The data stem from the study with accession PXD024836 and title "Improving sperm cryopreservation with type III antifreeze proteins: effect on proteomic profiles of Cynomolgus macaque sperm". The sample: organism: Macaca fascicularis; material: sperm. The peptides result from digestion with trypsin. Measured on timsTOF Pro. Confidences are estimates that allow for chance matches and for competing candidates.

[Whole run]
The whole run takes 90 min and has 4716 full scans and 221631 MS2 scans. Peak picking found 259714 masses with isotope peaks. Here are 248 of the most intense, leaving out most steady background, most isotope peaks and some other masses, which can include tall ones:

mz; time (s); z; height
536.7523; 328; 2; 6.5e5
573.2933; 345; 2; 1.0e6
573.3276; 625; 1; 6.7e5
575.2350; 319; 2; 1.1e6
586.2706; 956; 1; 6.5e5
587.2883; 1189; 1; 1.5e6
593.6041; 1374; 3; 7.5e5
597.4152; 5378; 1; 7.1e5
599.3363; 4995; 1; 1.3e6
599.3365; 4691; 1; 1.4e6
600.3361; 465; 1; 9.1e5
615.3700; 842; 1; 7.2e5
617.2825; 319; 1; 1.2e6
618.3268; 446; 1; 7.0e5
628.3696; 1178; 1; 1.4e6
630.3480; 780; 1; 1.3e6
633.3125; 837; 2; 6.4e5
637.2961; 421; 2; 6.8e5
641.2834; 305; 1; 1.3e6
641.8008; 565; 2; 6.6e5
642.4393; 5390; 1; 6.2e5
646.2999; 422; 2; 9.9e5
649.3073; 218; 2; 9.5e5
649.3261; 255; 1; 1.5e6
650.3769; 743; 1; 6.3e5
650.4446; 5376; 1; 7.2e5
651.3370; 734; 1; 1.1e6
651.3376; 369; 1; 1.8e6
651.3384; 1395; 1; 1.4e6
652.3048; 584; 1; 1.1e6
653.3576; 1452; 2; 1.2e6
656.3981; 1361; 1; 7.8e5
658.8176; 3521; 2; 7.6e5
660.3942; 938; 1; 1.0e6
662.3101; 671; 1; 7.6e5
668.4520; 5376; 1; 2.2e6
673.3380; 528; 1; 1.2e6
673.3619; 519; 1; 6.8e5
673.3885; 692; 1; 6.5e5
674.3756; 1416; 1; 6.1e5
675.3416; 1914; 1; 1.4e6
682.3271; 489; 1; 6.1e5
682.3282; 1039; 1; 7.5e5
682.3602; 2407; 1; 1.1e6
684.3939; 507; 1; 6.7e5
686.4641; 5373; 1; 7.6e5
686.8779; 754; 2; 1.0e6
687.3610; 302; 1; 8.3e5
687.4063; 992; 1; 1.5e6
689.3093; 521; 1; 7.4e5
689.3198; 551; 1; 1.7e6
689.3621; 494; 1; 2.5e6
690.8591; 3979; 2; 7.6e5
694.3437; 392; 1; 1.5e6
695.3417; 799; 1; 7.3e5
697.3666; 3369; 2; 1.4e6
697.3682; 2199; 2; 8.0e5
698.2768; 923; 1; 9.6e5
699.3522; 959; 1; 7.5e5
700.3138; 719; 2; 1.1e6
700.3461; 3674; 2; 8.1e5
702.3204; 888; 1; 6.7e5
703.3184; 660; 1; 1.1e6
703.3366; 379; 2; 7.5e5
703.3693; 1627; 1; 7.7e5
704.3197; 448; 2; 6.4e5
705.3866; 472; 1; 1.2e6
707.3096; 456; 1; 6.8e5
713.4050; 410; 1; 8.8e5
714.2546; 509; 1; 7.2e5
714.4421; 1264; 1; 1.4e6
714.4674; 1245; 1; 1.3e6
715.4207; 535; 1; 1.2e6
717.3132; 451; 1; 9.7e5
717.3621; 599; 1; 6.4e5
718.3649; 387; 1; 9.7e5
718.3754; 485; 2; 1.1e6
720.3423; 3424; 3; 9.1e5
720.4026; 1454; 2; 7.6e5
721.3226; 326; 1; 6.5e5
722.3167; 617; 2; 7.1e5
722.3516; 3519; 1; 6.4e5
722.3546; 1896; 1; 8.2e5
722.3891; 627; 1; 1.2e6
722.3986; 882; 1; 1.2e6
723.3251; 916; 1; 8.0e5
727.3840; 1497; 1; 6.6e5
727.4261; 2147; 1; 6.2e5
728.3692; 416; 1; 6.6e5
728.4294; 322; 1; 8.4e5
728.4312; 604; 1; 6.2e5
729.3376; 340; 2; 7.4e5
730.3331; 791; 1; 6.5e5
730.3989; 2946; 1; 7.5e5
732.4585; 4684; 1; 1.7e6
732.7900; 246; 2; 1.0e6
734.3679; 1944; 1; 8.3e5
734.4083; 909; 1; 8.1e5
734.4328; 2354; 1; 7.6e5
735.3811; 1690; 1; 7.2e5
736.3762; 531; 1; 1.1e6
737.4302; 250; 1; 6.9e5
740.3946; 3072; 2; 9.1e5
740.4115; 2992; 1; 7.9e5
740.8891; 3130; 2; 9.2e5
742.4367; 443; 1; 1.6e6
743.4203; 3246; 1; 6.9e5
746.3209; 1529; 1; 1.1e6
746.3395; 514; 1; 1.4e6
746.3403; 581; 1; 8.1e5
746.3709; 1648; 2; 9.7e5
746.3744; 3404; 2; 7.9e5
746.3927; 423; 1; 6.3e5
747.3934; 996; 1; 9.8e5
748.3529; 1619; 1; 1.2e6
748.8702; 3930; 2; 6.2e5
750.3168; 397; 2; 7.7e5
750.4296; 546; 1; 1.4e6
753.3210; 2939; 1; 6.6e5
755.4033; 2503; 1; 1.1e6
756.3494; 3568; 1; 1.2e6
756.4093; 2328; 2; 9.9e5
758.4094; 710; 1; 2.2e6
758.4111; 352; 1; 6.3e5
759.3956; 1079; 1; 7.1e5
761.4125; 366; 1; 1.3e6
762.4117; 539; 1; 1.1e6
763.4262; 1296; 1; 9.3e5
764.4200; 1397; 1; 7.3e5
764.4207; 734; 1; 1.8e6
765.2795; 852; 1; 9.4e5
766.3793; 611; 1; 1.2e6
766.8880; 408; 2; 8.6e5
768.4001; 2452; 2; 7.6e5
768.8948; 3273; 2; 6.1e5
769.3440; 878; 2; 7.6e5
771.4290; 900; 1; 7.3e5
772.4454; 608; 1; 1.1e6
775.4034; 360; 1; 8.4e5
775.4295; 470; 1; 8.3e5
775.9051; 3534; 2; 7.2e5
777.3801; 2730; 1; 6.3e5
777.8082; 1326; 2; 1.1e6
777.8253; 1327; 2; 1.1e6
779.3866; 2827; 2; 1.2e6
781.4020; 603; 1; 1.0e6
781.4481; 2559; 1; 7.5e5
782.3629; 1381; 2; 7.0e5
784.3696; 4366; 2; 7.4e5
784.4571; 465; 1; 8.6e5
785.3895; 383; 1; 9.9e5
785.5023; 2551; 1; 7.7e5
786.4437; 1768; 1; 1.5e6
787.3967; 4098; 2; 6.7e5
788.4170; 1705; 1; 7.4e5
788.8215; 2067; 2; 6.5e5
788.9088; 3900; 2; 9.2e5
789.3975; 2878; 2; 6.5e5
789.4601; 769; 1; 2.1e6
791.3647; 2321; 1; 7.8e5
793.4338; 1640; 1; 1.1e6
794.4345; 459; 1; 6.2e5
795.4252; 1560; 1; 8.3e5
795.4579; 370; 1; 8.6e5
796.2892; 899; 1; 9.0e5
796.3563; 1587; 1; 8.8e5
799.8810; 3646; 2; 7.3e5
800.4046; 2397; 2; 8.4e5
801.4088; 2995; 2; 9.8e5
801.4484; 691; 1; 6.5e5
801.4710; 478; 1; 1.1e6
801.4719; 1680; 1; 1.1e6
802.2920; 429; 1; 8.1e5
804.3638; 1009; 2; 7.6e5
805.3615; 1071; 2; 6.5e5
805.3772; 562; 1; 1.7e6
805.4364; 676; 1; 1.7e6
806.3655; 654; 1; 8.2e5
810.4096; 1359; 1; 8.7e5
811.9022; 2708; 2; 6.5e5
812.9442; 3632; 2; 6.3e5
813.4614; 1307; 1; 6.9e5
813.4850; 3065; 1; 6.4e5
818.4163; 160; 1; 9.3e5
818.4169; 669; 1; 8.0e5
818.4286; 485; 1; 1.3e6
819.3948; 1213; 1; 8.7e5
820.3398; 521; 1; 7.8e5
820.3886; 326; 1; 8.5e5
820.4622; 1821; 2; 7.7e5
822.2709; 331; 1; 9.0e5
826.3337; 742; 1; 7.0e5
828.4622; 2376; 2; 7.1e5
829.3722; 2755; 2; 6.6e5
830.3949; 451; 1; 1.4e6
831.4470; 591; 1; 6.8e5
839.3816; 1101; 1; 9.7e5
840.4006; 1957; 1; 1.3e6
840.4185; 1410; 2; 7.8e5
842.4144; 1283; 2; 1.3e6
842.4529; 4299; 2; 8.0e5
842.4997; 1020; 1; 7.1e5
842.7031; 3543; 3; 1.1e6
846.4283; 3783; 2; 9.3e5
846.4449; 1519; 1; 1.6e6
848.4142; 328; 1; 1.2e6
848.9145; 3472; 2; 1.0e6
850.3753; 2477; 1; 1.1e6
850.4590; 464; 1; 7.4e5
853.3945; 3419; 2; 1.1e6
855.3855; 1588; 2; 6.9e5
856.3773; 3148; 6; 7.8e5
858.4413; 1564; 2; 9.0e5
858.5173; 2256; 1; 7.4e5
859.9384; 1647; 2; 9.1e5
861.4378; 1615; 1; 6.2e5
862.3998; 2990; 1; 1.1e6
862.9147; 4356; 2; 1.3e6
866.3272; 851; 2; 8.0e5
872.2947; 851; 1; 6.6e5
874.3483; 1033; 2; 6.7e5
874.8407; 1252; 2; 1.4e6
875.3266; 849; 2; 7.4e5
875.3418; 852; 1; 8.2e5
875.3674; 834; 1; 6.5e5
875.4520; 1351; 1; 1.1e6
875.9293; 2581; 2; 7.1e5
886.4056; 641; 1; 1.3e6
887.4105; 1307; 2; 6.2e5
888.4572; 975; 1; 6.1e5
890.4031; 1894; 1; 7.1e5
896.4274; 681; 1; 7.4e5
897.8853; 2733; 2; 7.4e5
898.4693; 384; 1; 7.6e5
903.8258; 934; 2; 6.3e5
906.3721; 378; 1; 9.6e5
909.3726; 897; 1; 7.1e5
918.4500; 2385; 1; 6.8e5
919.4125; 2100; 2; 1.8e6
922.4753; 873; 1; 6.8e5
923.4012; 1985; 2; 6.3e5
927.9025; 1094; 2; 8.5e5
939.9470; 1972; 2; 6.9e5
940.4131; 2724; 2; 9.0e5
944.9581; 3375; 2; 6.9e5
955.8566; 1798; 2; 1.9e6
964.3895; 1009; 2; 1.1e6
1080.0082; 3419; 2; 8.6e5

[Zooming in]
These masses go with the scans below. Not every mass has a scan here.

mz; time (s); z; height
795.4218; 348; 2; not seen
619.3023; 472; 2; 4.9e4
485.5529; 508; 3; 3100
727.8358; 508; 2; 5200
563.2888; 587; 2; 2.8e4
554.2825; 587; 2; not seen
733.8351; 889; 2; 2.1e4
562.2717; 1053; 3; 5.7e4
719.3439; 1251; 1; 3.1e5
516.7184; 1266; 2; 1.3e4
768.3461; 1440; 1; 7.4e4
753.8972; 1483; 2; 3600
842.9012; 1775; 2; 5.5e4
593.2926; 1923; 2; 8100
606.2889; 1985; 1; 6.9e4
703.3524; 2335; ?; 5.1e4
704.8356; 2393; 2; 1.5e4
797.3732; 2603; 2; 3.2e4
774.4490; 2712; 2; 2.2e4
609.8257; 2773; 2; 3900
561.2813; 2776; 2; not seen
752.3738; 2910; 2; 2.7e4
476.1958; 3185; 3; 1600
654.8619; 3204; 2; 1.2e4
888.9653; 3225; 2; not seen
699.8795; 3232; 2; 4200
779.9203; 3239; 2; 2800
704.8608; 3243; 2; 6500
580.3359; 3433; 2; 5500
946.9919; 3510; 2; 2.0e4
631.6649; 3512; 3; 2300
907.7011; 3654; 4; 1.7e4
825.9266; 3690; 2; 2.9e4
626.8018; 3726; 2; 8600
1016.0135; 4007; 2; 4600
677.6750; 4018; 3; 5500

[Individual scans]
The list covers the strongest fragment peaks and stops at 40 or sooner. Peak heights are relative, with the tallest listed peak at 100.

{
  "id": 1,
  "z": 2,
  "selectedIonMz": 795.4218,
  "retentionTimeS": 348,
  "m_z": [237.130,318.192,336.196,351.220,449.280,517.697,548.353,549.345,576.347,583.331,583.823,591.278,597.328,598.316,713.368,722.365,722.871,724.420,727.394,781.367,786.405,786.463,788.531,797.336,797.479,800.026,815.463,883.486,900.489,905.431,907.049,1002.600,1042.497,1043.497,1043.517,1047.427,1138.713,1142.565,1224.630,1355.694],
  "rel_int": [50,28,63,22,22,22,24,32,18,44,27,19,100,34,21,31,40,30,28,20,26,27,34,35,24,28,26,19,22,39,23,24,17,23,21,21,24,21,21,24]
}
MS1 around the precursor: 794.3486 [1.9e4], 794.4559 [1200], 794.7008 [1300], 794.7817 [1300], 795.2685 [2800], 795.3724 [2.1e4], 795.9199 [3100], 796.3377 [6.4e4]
Call: HVVLVHQSVGHYSK
Confidence in the match: 99%
Annotated peaks: 237.130 = b2, 336.196 = b3, 449.280 = b4, 591.278 = y5, 722.365 = b13++, 722.871 = b13++ iso1, 786.405 = parent-H2O++, 900.489 = b8, 905.431 = y8, 1042.497 = y9

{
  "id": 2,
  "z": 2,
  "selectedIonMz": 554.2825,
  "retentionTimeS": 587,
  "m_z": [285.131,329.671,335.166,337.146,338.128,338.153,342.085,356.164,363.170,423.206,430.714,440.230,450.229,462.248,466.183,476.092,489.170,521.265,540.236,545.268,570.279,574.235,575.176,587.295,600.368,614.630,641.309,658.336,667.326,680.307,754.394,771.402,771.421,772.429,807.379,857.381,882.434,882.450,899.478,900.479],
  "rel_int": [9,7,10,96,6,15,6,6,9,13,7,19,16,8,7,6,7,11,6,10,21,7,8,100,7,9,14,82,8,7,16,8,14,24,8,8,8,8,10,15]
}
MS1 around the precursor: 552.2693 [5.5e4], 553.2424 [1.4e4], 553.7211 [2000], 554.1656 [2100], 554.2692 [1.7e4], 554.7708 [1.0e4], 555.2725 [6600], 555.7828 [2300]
Call: [-18.0106]-EPQLAFHQR
Confidence in the match: 75%
Annotated peaks: 285.131 = internal FH, 329.671 = y5++, 337.146 = b3, 423.206 = y3-NH3, 440.230 = y3, 450.229 = b4, 521.265 = b5, 545.268 = parent-H2O++, 570.279 = y4-NH3, 587.295 = y4, 641.309 = y5-NH3, 658.336 = y5, 754.394 = y6-NH3, 771.421 = y6, 882.450 = y7-NH3, 899.478 = y7

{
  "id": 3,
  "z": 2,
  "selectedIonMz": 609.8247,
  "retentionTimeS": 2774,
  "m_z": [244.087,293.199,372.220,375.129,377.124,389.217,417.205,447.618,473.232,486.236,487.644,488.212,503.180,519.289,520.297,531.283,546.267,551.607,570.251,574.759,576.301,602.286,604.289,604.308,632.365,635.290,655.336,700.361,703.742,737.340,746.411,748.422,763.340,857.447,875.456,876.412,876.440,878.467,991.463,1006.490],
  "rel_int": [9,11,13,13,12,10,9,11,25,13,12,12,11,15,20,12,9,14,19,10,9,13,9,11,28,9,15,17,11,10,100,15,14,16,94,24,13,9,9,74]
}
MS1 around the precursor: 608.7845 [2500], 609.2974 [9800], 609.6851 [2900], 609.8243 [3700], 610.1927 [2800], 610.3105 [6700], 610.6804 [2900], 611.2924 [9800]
Call: VLMENIFQPK
Confidence in the match: 99%
Annotated peaks: 372.220 = y3, 375.129 = internal MEN, 473.232 = b4, 488.212 = internal LMEN, 519.289 = y4, 570.251 = b5-NH3, 632.365 = y5, 700.361 = b6, 746.411 = y6, 857.447 = y7-H2O, 875.456 = y7, 1006.490 = y8

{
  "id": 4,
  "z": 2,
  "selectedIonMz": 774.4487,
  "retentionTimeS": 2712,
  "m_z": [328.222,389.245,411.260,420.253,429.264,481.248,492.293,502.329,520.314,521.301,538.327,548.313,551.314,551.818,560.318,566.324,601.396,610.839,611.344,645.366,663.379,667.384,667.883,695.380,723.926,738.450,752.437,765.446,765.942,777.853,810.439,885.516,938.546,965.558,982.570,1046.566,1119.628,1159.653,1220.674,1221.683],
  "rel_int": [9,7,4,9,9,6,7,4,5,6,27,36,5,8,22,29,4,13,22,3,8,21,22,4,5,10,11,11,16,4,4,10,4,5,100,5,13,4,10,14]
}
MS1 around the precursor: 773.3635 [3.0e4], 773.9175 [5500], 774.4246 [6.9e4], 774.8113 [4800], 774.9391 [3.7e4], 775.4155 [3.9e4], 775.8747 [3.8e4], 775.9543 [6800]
Call: TLITHPFHVITLR
Confidence in the match: 99%
Annotated peaks: 328.222 = b3, 389.245 = y3, 411.260 = b4-H2O, 429.264 = b4, 481.248 = internal PFHV, 502.329 = y4, 538.327 = a5, 548.313 = b5-H2O, 551.314 = y9-H2O++, 560.318 = y9++, 566.324 = b5, 601.396 = y5, 610.839 = y10++, 645.366 = b6-H2O, 663.379 = b6, 667.384 = y11++, 667.883 = y11++ iso1, 695.380 = internal PFHVIT, 723.926 = y12++, 738.450 = y6, 765.446 = parent-H2O++, 765.942 = parent-NH3++, 810.439 = b7, 885.516 = y7, 965.558 = y8-NH3, 982.570 = y8, 1046.566 = b9, 1119.628 = y9, 1159.653 = b10, 1220.674 = y10, 1221.683 = y10 iso1

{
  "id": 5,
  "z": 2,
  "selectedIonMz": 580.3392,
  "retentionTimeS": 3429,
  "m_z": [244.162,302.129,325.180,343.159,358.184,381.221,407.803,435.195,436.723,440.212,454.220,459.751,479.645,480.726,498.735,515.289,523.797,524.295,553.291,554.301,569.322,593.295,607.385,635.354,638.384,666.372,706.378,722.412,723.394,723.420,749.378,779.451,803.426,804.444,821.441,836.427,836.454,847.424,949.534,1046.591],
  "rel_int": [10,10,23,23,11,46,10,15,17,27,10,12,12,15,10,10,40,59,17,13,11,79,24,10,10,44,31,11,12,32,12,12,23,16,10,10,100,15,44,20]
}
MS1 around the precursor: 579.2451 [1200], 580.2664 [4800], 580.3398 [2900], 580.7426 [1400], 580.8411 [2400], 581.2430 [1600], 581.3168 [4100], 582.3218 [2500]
Call: IPINDIIHPK
Confidence in the match: 99%
Annotated peaks: 244.162 = y2, 325.180 = internal PIN, 343.159 = internal IND, 381.221 = y3, 440.212 = internal PIND, 515.289 = y9-NH3++, 523.797 = y9++, 553.291 = b5, 607.385 = y5, 638.384 = a6, 666.372 = b6, 722.412 = y6, 779.451 = b7, 836.454 = y7, 949.534 = y8, 1046.591 = y9

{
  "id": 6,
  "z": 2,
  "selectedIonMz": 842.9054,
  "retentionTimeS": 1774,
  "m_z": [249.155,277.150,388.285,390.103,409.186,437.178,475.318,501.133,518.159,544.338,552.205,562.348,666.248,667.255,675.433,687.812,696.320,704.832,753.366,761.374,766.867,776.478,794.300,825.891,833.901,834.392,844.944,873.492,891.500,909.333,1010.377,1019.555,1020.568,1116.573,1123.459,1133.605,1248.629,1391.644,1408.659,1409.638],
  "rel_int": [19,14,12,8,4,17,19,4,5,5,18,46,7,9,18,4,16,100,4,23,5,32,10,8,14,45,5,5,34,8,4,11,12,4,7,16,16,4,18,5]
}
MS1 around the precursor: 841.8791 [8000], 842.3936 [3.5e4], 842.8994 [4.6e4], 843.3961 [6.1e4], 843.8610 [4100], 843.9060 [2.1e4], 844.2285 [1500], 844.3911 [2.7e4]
Call: YIC[+57.0215]DNQDTISSKLK
Confidence in the match: 99%
Annotated peaks: 249.155 = a2, 277.150 = b2, 388.285 = y3, 390.103 = internal C[+57.0215]DN, 409.186 = a3, 437.178 = b3, 475.318 = y4, 518.159 = internal C[+57.0215]DNQ, 544.338 = y5-H2O, 552.205 = b4, 562.348 = y5, 666.248 = b5, 675.433 = y6, 696.320 = y12-NH3++, 704.832 = y12++, 761.374 = y13++, 776.478 = y7, 794.300 = b6, 833.901 = parent-H2O++, 834.392 = parent-NH3++, 873.492 = y8-H2O, 891.500 = y8, 909.333 = b7, 1010.377 = b8, 1019.555 = y9, 1116.573 = y10-NH3, 1123.459 = b9, 1133.605 = y10, 1248.629 = y11, 1391.644 = y12-NH3, 1408.659 = y12

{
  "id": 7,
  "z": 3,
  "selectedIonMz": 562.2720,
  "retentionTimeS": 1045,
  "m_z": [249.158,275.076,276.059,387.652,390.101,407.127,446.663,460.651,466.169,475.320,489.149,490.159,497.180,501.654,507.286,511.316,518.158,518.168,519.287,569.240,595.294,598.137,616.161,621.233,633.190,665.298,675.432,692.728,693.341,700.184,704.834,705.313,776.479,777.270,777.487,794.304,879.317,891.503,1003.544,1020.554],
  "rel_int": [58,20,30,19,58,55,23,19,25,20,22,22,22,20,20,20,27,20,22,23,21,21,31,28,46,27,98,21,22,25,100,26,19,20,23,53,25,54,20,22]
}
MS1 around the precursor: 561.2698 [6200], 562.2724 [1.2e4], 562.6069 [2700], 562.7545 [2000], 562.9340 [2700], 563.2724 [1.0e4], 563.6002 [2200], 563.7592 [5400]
Same neutral mass as scan 6, at another charge, but 12 min earlier. Shared peaks include that scan's b6, y4, y6, y7, y8 and y12++.
Call: YIC[+57.0215]DNQDTISSKLK
Confidence in the match: 90%
Annotated peaks: 249.158 = a2, 390.101 = internal C[+57.0215]DN, 475.320 = y4, 518.158 = internal C[+57.0215]DNQ, 675.432 = y6, 704.834 = y12++, 776.479 = y7, 794.304 = b6, 891.503 = y8

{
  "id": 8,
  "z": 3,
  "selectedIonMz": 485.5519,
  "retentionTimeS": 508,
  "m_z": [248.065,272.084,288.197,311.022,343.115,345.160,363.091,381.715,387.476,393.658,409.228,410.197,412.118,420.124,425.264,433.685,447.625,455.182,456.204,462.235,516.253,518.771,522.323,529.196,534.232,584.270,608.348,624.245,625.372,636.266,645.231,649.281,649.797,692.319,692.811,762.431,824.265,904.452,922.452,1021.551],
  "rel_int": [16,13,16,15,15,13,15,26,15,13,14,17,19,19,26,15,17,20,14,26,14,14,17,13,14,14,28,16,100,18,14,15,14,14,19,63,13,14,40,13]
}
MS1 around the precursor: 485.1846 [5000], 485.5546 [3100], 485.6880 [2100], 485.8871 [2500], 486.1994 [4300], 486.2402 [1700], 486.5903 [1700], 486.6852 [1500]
Call: ASDC[+57.0215]VC[+57.0215]HSLHLR
Confidence in the match: 99%
Annotated peaks: 288.197 = y2, 363.091 = internal SDC[+57.0215], 381.715 = y6++, 425.264 = y3, 608.348 = y5-NH3, 625.372 = y5, 692.319 = y11++, 762.431 = y6, 904.452 = y7-H2O, 922.452 = y7, 1021.551 = y8

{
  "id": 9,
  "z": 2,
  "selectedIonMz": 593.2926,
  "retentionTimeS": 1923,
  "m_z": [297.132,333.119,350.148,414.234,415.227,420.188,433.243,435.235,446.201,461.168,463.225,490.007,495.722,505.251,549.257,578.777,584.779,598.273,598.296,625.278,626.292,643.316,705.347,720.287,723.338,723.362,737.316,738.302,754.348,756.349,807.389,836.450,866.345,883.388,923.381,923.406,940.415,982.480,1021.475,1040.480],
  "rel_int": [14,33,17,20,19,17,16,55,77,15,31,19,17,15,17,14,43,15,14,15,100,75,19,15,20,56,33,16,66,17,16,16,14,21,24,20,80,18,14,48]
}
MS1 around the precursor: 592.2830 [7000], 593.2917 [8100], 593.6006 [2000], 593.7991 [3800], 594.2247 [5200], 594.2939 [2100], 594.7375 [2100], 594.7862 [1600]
Call: unidentified

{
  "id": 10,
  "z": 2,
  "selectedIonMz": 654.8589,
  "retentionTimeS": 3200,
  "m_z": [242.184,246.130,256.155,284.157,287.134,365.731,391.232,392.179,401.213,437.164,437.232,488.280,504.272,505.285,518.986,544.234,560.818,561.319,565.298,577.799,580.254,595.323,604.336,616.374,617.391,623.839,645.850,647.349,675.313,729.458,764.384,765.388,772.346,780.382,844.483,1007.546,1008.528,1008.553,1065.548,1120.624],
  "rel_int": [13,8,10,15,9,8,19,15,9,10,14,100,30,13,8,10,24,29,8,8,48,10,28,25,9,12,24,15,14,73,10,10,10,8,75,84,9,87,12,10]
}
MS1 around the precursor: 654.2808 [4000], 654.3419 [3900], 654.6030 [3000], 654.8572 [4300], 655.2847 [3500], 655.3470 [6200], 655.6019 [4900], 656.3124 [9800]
Call: TSIYDIKPFPK
Confidence in the match: 99%
Annotated peaks: 242.184 = internal IK, 284.157 = b3-H2O, 391.232 = y3, 392.179 = internal IYD, 488.280 = y4, 504.272 = y8++, 560.818 = y9++, 561.319 = y9++ iso1, 580.254 = b5, 595.323 = y10-H2O++, 604.336 = y10++, 616.374 = y5, 645.850 = parent-H2O++, 729.458 = y6, 844.483 = y7, 1007.546 = y8, 1008.553 = y8 iso1, 1065.548 = b9, 1120.624 = y9

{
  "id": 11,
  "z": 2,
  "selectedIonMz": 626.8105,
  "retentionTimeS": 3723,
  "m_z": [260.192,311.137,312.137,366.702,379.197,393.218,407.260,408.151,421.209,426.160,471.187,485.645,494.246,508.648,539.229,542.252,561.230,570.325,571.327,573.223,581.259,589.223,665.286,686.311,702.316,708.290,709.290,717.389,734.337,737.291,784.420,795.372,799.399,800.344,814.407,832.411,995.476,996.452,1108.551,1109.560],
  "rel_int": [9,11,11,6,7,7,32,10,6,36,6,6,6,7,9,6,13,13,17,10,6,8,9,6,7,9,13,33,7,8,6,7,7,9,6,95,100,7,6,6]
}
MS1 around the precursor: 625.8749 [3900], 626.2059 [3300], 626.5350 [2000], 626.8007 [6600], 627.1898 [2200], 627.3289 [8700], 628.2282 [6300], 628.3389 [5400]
Call: GSIYDFYFIK
Confidence in the match: 50%
Also possible: GSIYDFYFLK (50%)
The I/L forms fit the peaks equally well.
Annotated peaks, taking the likeliest candidate: 260.192 = y2, 311.137 = internal FY, 407.260 = y3, 421.209 = b4, 426.160 = internal YDF, 570.325 = y4, 573.223 = internal DFYF, 589.223 = internal YDFY, 665.286 = b6-H2O, 717.389 = y5, 814.407 = y6-H2O, 832.411 = y6, 995.476 = y7, 1108.551 = y8, 1109.560 = y8 iso1

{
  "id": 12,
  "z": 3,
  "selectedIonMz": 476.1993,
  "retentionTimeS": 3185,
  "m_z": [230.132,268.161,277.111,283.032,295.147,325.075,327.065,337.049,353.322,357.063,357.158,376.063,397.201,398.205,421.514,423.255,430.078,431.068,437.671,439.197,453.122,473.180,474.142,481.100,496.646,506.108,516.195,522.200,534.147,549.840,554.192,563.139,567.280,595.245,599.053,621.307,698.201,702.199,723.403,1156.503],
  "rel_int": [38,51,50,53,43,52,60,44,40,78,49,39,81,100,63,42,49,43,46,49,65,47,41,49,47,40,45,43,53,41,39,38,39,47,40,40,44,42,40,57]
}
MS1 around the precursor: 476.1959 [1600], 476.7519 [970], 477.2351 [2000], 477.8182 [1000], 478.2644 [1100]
Call: not identified

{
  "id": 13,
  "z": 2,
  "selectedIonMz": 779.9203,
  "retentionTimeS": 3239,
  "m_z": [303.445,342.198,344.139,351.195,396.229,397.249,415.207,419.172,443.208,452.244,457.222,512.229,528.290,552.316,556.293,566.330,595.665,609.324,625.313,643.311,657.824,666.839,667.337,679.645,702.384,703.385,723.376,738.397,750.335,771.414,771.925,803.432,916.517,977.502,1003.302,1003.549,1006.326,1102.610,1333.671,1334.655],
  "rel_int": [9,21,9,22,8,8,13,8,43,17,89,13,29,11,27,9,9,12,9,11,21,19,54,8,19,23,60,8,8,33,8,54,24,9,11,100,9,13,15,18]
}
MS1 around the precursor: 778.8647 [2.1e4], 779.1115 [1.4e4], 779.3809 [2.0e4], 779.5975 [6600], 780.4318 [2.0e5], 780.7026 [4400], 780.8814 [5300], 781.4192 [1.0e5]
Call: ILDDVSLTHLTFGK
Confidence in the match: 99%
Annotated peaks: 342.198 = b3, 344.139 = internal LDD, 351.195 = y3, 443.208 = internal LDDV, 452.244 = y4, 457.222 = b4, 556.293 = b5, 609.324 = y11++, 625.313 = b6-H2O, 643.311 = b6, 657.824 = y12-H2O++, 666.839 = y12++, 702.384 = y6, 723.376 = y13++, 738.397 = b7-H2O, 771.414 = parent-NH3++, 803.432 = y7, 916.517 = y8, 1003.549 = y9, 1102.610 = y10

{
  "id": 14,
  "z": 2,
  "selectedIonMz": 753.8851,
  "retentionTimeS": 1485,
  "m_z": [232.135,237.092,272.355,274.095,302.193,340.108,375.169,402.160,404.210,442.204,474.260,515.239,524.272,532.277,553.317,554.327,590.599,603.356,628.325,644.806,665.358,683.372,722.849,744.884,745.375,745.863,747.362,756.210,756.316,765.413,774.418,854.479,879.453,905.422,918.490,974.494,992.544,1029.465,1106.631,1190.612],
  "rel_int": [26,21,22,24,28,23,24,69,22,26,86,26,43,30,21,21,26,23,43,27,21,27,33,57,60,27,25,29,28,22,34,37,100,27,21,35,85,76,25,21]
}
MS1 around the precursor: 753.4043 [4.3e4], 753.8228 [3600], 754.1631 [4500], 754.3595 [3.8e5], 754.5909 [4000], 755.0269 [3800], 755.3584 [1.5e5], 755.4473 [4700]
Call: GSQELLNYKLEGR
Confidence in the match: 90%
Annotated peaks: 232.135 = y2, 402.160 = b4, 474.260 = y4, 515.239 = b5, 553.317 = y9++, 628.325 = b6, 744.884 = parent-H2O++, 745.375 = parent-NH3++, 765.413 = y6, 879.453 = y7, 905.422 = b8, 992.544 = y8

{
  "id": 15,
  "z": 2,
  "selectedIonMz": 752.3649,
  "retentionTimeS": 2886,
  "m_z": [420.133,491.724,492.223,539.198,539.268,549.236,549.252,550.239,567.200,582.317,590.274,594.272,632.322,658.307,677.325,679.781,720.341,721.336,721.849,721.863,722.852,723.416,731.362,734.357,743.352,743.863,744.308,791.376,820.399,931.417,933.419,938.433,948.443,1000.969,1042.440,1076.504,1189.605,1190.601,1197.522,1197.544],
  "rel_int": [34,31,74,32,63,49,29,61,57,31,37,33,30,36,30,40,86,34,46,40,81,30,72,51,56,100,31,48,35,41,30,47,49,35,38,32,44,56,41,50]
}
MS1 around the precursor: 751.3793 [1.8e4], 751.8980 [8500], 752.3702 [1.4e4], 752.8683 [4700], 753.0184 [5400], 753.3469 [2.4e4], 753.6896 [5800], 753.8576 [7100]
Call: QWLQEVK[+43.0058]GMADR
Confidence in the match: 90%
Annotated peaks: 492.223 = y4, 539.268 = b4-NH3, 549.252 = y5, 720.341 = y6, 743.352 = parent-H2O++, 743.863 = parent-NH3++, 931.417 = y8-NH3, 948.443 = y8, 1076.504 = y9, 1189.605 = y10, 1190.601 = y10 iso1

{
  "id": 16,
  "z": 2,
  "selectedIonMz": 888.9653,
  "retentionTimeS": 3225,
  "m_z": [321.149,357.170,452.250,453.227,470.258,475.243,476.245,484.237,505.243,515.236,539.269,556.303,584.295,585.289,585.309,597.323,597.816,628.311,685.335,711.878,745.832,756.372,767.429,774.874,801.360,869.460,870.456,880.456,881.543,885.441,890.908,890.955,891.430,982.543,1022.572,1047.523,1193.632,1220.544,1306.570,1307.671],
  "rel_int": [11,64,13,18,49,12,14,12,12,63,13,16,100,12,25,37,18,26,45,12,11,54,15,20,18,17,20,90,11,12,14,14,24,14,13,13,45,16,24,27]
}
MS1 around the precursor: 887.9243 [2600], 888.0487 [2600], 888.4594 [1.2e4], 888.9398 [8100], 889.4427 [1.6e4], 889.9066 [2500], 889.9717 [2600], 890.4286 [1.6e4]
Call: QDLLNPNLLAGIHC[+57.0215]AK
Confidence in the match: 99%
Annotated peaks: 357.170 = b3, 452.250 = b4-H2O, 453.227 = b4-NH3, 470.258 = b4, 515.236 = y4, 556.303 = a5, 584.295 = b5, 597.323 = y11++, 628.311 = y5, 685.335 = y6, 756.372 = y7, 767.429 = y14++, 869.460 = y8, 880.456 = parent-NH3++, 982.543 = y9, 1193.632 = y11, 1307.671 = y12

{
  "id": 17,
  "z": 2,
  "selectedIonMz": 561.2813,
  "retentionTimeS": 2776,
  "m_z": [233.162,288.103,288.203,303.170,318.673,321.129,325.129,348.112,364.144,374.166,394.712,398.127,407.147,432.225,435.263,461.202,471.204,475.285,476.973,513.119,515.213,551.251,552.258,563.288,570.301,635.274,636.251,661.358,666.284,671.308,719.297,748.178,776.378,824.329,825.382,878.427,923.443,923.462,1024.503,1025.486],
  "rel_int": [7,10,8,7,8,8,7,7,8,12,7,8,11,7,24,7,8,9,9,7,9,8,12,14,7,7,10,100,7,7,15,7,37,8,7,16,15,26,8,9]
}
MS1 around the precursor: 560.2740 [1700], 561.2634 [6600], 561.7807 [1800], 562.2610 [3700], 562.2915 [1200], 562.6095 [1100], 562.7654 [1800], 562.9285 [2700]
Call: PTFDPEFIR
Confidence in the match: 99%
Annotated peaks: 288.203 = y2, 435.263 = y3, 461.202 = b4, 661.358 = y5, 923.462 = y7, 1024.503 = y8

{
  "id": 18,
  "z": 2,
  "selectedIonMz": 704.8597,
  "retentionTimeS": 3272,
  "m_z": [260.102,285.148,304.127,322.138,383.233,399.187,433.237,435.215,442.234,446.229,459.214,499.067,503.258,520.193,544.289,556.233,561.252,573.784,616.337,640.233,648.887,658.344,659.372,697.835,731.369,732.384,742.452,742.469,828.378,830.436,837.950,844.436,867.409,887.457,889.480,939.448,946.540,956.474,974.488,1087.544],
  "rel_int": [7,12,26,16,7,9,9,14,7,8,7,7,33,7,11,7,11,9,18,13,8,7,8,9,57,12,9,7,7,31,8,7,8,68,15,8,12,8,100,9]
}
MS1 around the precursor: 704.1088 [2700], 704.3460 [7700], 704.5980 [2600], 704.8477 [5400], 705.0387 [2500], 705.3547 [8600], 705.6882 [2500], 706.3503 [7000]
Call: SSFLSGVDLGPMAK
Confidence in the match: 90%
Annotated peaks: 304.127 = b3-H2O, 322.138 = b3, 503.258 = y5, 544.289 = y11++, 616.337 = y6, 731.369 = y7, 830.436 = y8, 887.457 = y9, 956.474 = y10-H2O, 974.488 = y10

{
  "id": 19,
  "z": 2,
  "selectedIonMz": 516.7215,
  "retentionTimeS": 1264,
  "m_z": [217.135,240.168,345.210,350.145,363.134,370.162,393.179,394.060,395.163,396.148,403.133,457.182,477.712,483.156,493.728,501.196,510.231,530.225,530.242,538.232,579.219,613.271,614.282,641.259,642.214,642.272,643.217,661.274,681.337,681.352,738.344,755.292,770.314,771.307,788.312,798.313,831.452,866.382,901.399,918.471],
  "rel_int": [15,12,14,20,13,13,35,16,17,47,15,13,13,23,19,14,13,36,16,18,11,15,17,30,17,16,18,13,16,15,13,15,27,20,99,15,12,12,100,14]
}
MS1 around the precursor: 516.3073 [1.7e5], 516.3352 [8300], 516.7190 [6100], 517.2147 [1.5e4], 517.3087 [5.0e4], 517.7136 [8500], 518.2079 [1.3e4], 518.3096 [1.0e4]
Call: MLEEHMDK
Confidence in the match: 98%
Annotated peaks: 217.135 = a2, 393.179 = y3, 396.148 = internal EEH, 530.242 = y4, 641.259 = y5-H2O, 770.314 = y6-H2O, 771.307 = b6, 788.312 = y6, 901.399 = y7

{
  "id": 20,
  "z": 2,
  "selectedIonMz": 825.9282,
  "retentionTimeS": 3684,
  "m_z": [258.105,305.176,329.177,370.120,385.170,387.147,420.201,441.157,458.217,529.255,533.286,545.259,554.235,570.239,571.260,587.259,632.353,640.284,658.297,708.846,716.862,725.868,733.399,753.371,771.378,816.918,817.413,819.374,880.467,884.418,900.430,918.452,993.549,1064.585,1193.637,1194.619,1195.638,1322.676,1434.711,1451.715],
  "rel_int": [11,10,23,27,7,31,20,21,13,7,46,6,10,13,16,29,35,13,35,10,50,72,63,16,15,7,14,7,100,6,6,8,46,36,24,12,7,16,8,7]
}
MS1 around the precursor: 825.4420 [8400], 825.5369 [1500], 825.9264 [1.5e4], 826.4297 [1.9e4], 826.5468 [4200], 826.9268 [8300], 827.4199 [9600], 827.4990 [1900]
Call: TVQEEALFTVLDASK
Confidence in the match: 99%
Annotated peaks: 258.105 = internal QE, 305.176 = y3, 329.177 = b3, 387.147 = internal QEE, 420.201 = y4, 458.217 = b4, 533.286 = y5, 570.239 = b5-NH3, 587.259 = b5, 632.353 = y6, 640.284 = b6-H2O, 658.297 = b6, 716.862 = y13-H2O++, 725.868 = y13++, 733.399 = y7, 753.371 = b7-H2O, 771.378 = b7, 816.918 = parent-H2O++, 817.413 = parent-NH3++, 880.467 = y8, 900.430 = b8-H2O, 918.452 = b8, 993.549 = y9, 1064.585 = y10, 1193.637 = y11, 1322.676 = y12

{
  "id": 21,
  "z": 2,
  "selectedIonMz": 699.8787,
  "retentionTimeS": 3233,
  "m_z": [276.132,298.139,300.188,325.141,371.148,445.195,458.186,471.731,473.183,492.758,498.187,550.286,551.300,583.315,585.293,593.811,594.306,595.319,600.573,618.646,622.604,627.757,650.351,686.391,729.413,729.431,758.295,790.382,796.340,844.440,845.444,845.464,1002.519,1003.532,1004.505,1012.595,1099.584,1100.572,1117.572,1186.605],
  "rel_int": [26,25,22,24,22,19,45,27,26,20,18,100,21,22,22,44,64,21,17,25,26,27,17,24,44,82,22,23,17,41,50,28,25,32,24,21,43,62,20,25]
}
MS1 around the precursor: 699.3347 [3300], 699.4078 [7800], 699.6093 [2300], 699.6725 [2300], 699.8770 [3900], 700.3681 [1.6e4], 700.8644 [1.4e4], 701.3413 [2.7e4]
Call: VLSPSADPMAGLLK
Confidence in the match: 85%
Annotated peaks: 300.188 = b3, 492.758 = y10-H2O++, 550.286 = y11++, 585.293 = y12-NH3++, 593.811 = y12++, 650.351 = y13++, 729.431 = y7, 844.440 = y8, 1002.519 = y10, 1099.584 = y11, 1186.605 = y12

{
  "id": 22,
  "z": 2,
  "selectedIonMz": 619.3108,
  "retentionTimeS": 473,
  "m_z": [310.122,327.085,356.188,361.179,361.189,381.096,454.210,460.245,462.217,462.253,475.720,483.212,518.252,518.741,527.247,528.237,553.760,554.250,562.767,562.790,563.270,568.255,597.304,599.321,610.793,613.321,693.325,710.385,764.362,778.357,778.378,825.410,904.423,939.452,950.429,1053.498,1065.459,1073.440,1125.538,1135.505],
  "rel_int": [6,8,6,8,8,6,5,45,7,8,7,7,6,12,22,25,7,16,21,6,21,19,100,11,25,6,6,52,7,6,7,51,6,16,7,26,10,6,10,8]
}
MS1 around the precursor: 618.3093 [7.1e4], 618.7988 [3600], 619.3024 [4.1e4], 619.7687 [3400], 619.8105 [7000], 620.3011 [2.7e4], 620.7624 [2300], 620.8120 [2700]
Call: LANNDIHVADR
Confidence in the match: 99%
Annotated peaks: 361.179 = y3, 460.245 = y4, 518.252 = y9-H2O++, 518.741 = y9-NH3++, 527.247 = y9++, 528.237 = b5, 553.760 = y10-H2O++, 554.250 = y10-NH3++, 562.767 = y10++, 563.270 = y10++ iso1, 597.304 = y5, 610.793 = parent-NH3++, 710.385 = y6, 778.378 = b7, 825.410 = y7, 939.452 = y8, 1053.498 = y9

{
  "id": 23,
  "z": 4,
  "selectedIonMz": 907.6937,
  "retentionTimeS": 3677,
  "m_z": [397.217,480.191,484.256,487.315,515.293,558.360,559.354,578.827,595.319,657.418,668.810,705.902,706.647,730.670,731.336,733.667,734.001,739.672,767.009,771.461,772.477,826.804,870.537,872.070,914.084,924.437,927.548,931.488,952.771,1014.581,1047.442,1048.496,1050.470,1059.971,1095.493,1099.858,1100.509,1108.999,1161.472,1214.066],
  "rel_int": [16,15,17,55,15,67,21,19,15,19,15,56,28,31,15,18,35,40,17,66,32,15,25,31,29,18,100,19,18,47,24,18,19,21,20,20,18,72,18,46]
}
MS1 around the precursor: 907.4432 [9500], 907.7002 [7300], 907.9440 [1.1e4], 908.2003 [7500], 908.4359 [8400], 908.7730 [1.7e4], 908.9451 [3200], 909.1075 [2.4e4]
Call: LGVHSTSC[+57.0215]HGWIIGEHGDSSVPLWSGVNVAGVALK as its M+1 isotope
Confidence in the match: 50%
Also possible: LGVHPTSC[+47.9847]HGWIIGEHGDSSVPLWSGVNVAGVALK (30%)
More than one sequence is compatible with the scan.
Annotated peaks, taking the likeliest candidate: 397.217 = internal PLW, 487.315 = y5, 558.360 = y6, 595.319 = b6, 657.418 = y7, 705.902 = y14++, 706.647 = b20+++, 739.672 = b21+++, 771.461 = y8, 870.537 = y9, 927.548 = y10, 952.771 = b27+++, 1014.581 = y11, 1050.470 = b20-H2O++, 1108.999 = b21++, 1214.066 = b23++

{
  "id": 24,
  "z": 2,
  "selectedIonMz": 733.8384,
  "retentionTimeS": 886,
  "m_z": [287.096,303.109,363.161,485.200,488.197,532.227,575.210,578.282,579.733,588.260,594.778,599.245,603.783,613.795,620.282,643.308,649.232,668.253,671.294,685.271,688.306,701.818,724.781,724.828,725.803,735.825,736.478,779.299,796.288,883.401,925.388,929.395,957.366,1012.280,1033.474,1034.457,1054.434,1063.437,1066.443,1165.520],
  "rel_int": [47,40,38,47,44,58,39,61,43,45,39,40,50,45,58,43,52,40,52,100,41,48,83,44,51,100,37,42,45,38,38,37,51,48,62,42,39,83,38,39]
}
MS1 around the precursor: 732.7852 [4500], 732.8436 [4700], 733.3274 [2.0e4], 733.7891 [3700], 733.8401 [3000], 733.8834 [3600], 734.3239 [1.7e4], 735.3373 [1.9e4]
Call: FNTASDDNVTQVR
Confidence in the match: 60%
Annotated peaks: 363.161 = b3, 594.778 = y11-NH3++, 724.828 = parent-H2O++, 1033.474 = y9

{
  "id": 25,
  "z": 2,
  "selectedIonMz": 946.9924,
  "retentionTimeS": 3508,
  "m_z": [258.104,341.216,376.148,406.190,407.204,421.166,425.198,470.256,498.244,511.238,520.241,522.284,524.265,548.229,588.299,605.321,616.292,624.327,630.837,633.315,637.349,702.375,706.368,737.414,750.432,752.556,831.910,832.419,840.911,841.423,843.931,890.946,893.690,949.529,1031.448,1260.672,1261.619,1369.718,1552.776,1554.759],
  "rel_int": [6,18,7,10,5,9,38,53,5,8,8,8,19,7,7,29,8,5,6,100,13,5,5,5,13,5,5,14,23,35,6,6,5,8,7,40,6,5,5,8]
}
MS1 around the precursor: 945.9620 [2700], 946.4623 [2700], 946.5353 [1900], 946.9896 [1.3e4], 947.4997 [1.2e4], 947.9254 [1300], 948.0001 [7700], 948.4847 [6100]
Call: IVQEYPGNELLLVYDK
Confidence in the match: 99%
Annotated peaks: 258.104 = internal QE, 341.216 = b3, 421.166 = internal QEY, 425.198 = y3, 470.256 = b4, 524.265 = y4, 605.321 = a5, 616.292 = b5-NH3, 624.327 = internal PGNELL, 630.837 = y11++, 633.315 = b5, 637.349 = y5, 750.432 = y6, 831.910 = y14-H2O++, 840.911 = y14++, 1260.672 = y11, 1369.718 = b12, 1552.776 = y13

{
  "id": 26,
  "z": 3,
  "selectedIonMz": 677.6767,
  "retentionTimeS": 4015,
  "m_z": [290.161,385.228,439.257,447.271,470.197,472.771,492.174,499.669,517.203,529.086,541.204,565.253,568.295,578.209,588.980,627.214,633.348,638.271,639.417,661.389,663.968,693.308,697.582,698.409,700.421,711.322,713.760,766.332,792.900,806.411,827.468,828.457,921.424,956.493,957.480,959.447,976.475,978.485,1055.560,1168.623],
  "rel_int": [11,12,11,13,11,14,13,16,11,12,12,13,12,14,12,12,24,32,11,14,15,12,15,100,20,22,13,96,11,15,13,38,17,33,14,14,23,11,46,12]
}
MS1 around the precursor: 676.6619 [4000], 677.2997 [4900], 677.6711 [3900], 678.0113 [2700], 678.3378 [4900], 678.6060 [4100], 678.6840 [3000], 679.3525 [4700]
Call: VFDEFQPLVEEPQNLVK
Confidence in the match: 90%
Annotated peaks: 568.295 = internal PLVEE, 633.348 = y11++, 638.271 = b5, 698.409 = y6, 766.332 = b6, 827.468 = y7, 956.493 = y8, 957.480 = y16-H2O++, 959.447 = b8-NH3, 976.475 = b8, 1055.560 = y9, 1168.623 = y10

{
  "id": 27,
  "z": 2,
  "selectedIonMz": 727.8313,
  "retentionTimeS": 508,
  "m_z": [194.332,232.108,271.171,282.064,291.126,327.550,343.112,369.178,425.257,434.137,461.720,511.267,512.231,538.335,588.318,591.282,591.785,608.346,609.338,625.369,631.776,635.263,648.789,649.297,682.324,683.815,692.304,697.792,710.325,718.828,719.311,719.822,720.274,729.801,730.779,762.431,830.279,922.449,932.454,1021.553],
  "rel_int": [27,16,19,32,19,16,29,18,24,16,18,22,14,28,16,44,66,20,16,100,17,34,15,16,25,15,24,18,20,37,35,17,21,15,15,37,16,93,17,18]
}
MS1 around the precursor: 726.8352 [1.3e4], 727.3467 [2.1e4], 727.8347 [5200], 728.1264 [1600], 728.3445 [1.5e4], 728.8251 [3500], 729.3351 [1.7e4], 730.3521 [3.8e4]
Same neutral mass as scan 8, at another charge and at about the same time. Recurring here: that scan's y3, y5, y6, y7, y8 and y11++.
Call: ASDC[+57.0215]VC[+57.0215]HSLHLR
Confidence in the match: 99%
Annotated peaks: 271.171 = y2-NH3, 425.257 = y3, 434.137 = b4, 511.267 = y8++, 538.335 = y4, 591.282 = y9++, 608.346 = y5-NH3, 625.369 = y5, 631.776 = b11-H2O++, 648.789 = y10++, 683.815 = y11-NH3++, 692.304 = y11++, 718.828 = parent-H2O++, 719.311 = parent-NH3++, 762.431 = y6, 830.279 = b7, 922.449 = y7, 1021.553 = y8

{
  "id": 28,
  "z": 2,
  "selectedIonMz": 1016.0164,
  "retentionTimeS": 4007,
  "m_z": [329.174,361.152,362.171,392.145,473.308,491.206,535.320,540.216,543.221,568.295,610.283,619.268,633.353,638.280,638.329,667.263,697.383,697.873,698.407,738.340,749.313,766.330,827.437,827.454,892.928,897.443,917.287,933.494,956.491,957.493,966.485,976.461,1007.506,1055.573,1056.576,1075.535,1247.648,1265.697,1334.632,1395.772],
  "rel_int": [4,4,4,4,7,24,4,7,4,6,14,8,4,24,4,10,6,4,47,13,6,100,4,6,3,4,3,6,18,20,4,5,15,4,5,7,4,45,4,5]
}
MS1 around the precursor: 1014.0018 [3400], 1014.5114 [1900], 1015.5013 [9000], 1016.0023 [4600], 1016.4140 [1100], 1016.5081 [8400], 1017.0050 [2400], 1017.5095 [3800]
The same neutral mass as scan 26, at another charge and at about the same time. Recurring here: scan 26's b5, b6, b8, y6, y7, y8, y9 and y11++.
Call: VFDEFQPLVEEPQNLVK
Confidence in the match: 99%
Annotated peaks: 362.171 = b3, 473.308 = y4, 491.206 = b4, 568.295 = internal PLVEE, 610.283 = a5, 633.353 = y11++, 638.280 = b5, 697.383 = y12++, 698.407 = y6, 738.340 = a6, 749.313 = b6-NH3, 766.330 = b6, 827.454 = y7, 956.491 = y8, 957.493 = y16-H2O++, 966.485 = y16++, 976.461 = b8, 1007.506 = parent-NH3++, 1055.573 = y9, 1075.535 = b9, 1265.697 = y11

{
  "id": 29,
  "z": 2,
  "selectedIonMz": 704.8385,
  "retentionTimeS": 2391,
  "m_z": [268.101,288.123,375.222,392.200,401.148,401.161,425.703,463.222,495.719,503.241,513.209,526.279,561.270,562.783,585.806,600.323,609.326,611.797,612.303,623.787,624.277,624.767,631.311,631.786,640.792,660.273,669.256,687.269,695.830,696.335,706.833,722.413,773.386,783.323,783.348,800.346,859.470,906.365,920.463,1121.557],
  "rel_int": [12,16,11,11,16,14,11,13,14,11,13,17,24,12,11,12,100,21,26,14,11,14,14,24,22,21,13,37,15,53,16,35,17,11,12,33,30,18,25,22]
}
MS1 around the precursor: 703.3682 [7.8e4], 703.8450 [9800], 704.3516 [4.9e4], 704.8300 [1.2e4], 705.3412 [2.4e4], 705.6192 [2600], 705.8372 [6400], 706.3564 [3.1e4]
Call: WTMMHIPHVEK
Confidence in the match: 99%
Annotated peaks: 375.222 = y3, 401.161 = b3-H2O, 463.222 = internal PHVE, 561.270 = y9++, 609.326 = y5, 611.797 = y10++, 612.303 = y10++ iso1, 631.786 = b10++, 669.256 = b5-H2O, 687.269 = b5, 695.830 = parent-H2O++, 696.335 = parent-NH3++, 722.413 = y6, 800.346 = b6, 859.470 = y7, 1121.557 = y9

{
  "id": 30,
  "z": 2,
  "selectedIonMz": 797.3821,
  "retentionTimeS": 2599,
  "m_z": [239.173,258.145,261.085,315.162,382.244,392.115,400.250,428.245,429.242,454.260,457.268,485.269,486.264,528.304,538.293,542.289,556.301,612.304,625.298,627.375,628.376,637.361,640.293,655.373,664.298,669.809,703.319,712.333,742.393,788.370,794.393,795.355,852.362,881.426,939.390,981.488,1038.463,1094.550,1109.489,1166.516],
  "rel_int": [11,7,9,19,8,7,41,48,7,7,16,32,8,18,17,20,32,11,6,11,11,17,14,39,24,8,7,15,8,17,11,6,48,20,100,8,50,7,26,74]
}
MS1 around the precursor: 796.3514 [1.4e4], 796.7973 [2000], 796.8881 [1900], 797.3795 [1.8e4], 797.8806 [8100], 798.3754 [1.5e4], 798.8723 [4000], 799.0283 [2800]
Call: GLSGIGAVSGMC[+57.0215]TLDR
Confidence in the match: 99%
Annotated peaks: 258.145 = b3, 315.162 = b4, 400.250 = a5, 428.245 = b5, 485.269 = b6, 486.264 = y4-H2O, 538.293 = b7-H2O, 556.301 = b7, 627.375 = a8, 637.361 = b8-H2O, 640.293 = y12++, 655.373 = b8, 664.298 = y5, 703.319 = y14-H2O++, 712.333 = y14++, 742.393 = b9, 788.370 = parent-H2O++, 795.355 = y6, 852.362 = y7, 939.390 = y8, 1038.463 = y9, 1109.489 = y10, 1166.516 = y11

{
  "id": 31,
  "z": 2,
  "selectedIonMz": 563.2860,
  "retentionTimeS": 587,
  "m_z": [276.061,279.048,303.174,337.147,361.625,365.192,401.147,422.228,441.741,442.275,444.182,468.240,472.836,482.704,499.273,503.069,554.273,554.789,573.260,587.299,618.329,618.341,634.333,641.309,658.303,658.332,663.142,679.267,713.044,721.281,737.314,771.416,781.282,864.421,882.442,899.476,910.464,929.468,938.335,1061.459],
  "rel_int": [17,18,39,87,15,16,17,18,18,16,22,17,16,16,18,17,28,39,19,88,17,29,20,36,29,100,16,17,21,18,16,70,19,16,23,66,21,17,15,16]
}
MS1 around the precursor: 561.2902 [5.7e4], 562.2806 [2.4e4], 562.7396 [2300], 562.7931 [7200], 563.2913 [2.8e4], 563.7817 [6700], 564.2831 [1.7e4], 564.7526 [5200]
Call: EPQLAFHQR
Confidence in the match: 99%
Annotated peaks: 303.174 = y2, 337.147 = b3-H2O, 468.240 = b4, 587.299 = y4, 641.309 = y5-NH3, 658.332 = y5, 771.416 = y6, 882.442 = y7-NH3, 899.476 = y7

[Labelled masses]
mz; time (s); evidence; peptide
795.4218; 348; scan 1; HVVLVHQSVGHYSK
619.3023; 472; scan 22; LANNDIHVADR
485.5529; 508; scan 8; ASDC[+57.0215]VC[+57.0215]HSLHLR
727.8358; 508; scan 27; ASDC[+57.0215]VC[+57.0215]HSLHLR
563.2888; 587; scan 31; EPQLAFHQR
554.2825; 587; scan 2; [-18.0106]-EPQLAFHQR (uncertain)
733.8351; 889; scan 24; FNTASDDNVTQVR (uncertain)
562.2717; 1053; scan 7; YIC[+57.0215]DNQDTISSKLK
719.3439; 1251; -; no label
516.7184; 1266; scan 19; MLEEHMDK
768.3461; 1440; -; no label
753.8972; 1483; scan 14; GSQELLNYKLEGR
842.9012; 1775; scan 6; YIC[+57.0215]DNQDTISSKLK
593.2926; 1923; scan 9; no label
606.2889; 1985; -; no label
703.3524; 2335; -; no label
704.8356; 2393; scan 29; WTMMHIPHVEK
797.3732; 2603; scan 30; GLSGIGAVSGMC[+57.0215]TLDR
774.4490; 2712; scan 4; TLITHPFHVITLR
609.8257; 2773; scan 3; VLMENIFQPK
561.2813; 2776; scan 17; PTFDPEFIR
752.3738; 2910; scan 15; QWLQEVK[+43.0058]GMADR
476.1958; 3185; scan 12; no label
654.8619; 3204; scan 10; TSIYDIKPFPK
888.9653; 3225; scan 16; QDLLNPNLLAGIHC[+57.0215]AK
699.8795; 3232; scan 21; VLSPSADPMAGLLK
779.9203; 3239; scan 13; ILDDVSLTHLTFGK
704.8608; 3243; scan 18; SSFLSGVDLGPMAK
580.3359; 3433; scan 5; IPINDIIHPK
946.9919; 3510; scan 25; IVQEYPGNELLLVYDK
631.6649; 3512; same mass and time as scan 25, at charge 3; IVQEYPGNELLLVYDK
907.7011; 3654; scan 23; LGVHSTSC[+57.0215]HGWIIGEHGDSSVPLWSGVNVAGVALK as its M+1 isotope (uncertain)
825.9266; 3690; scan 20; TVQEEALFTVLDASK
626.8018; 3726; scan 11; GSIYDFYFIK (I or L uncertain)
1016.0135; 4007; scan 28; VFDEFQPLVEEPQNLVK
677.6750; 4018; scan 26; VFDEFQPLVEEPQNLVK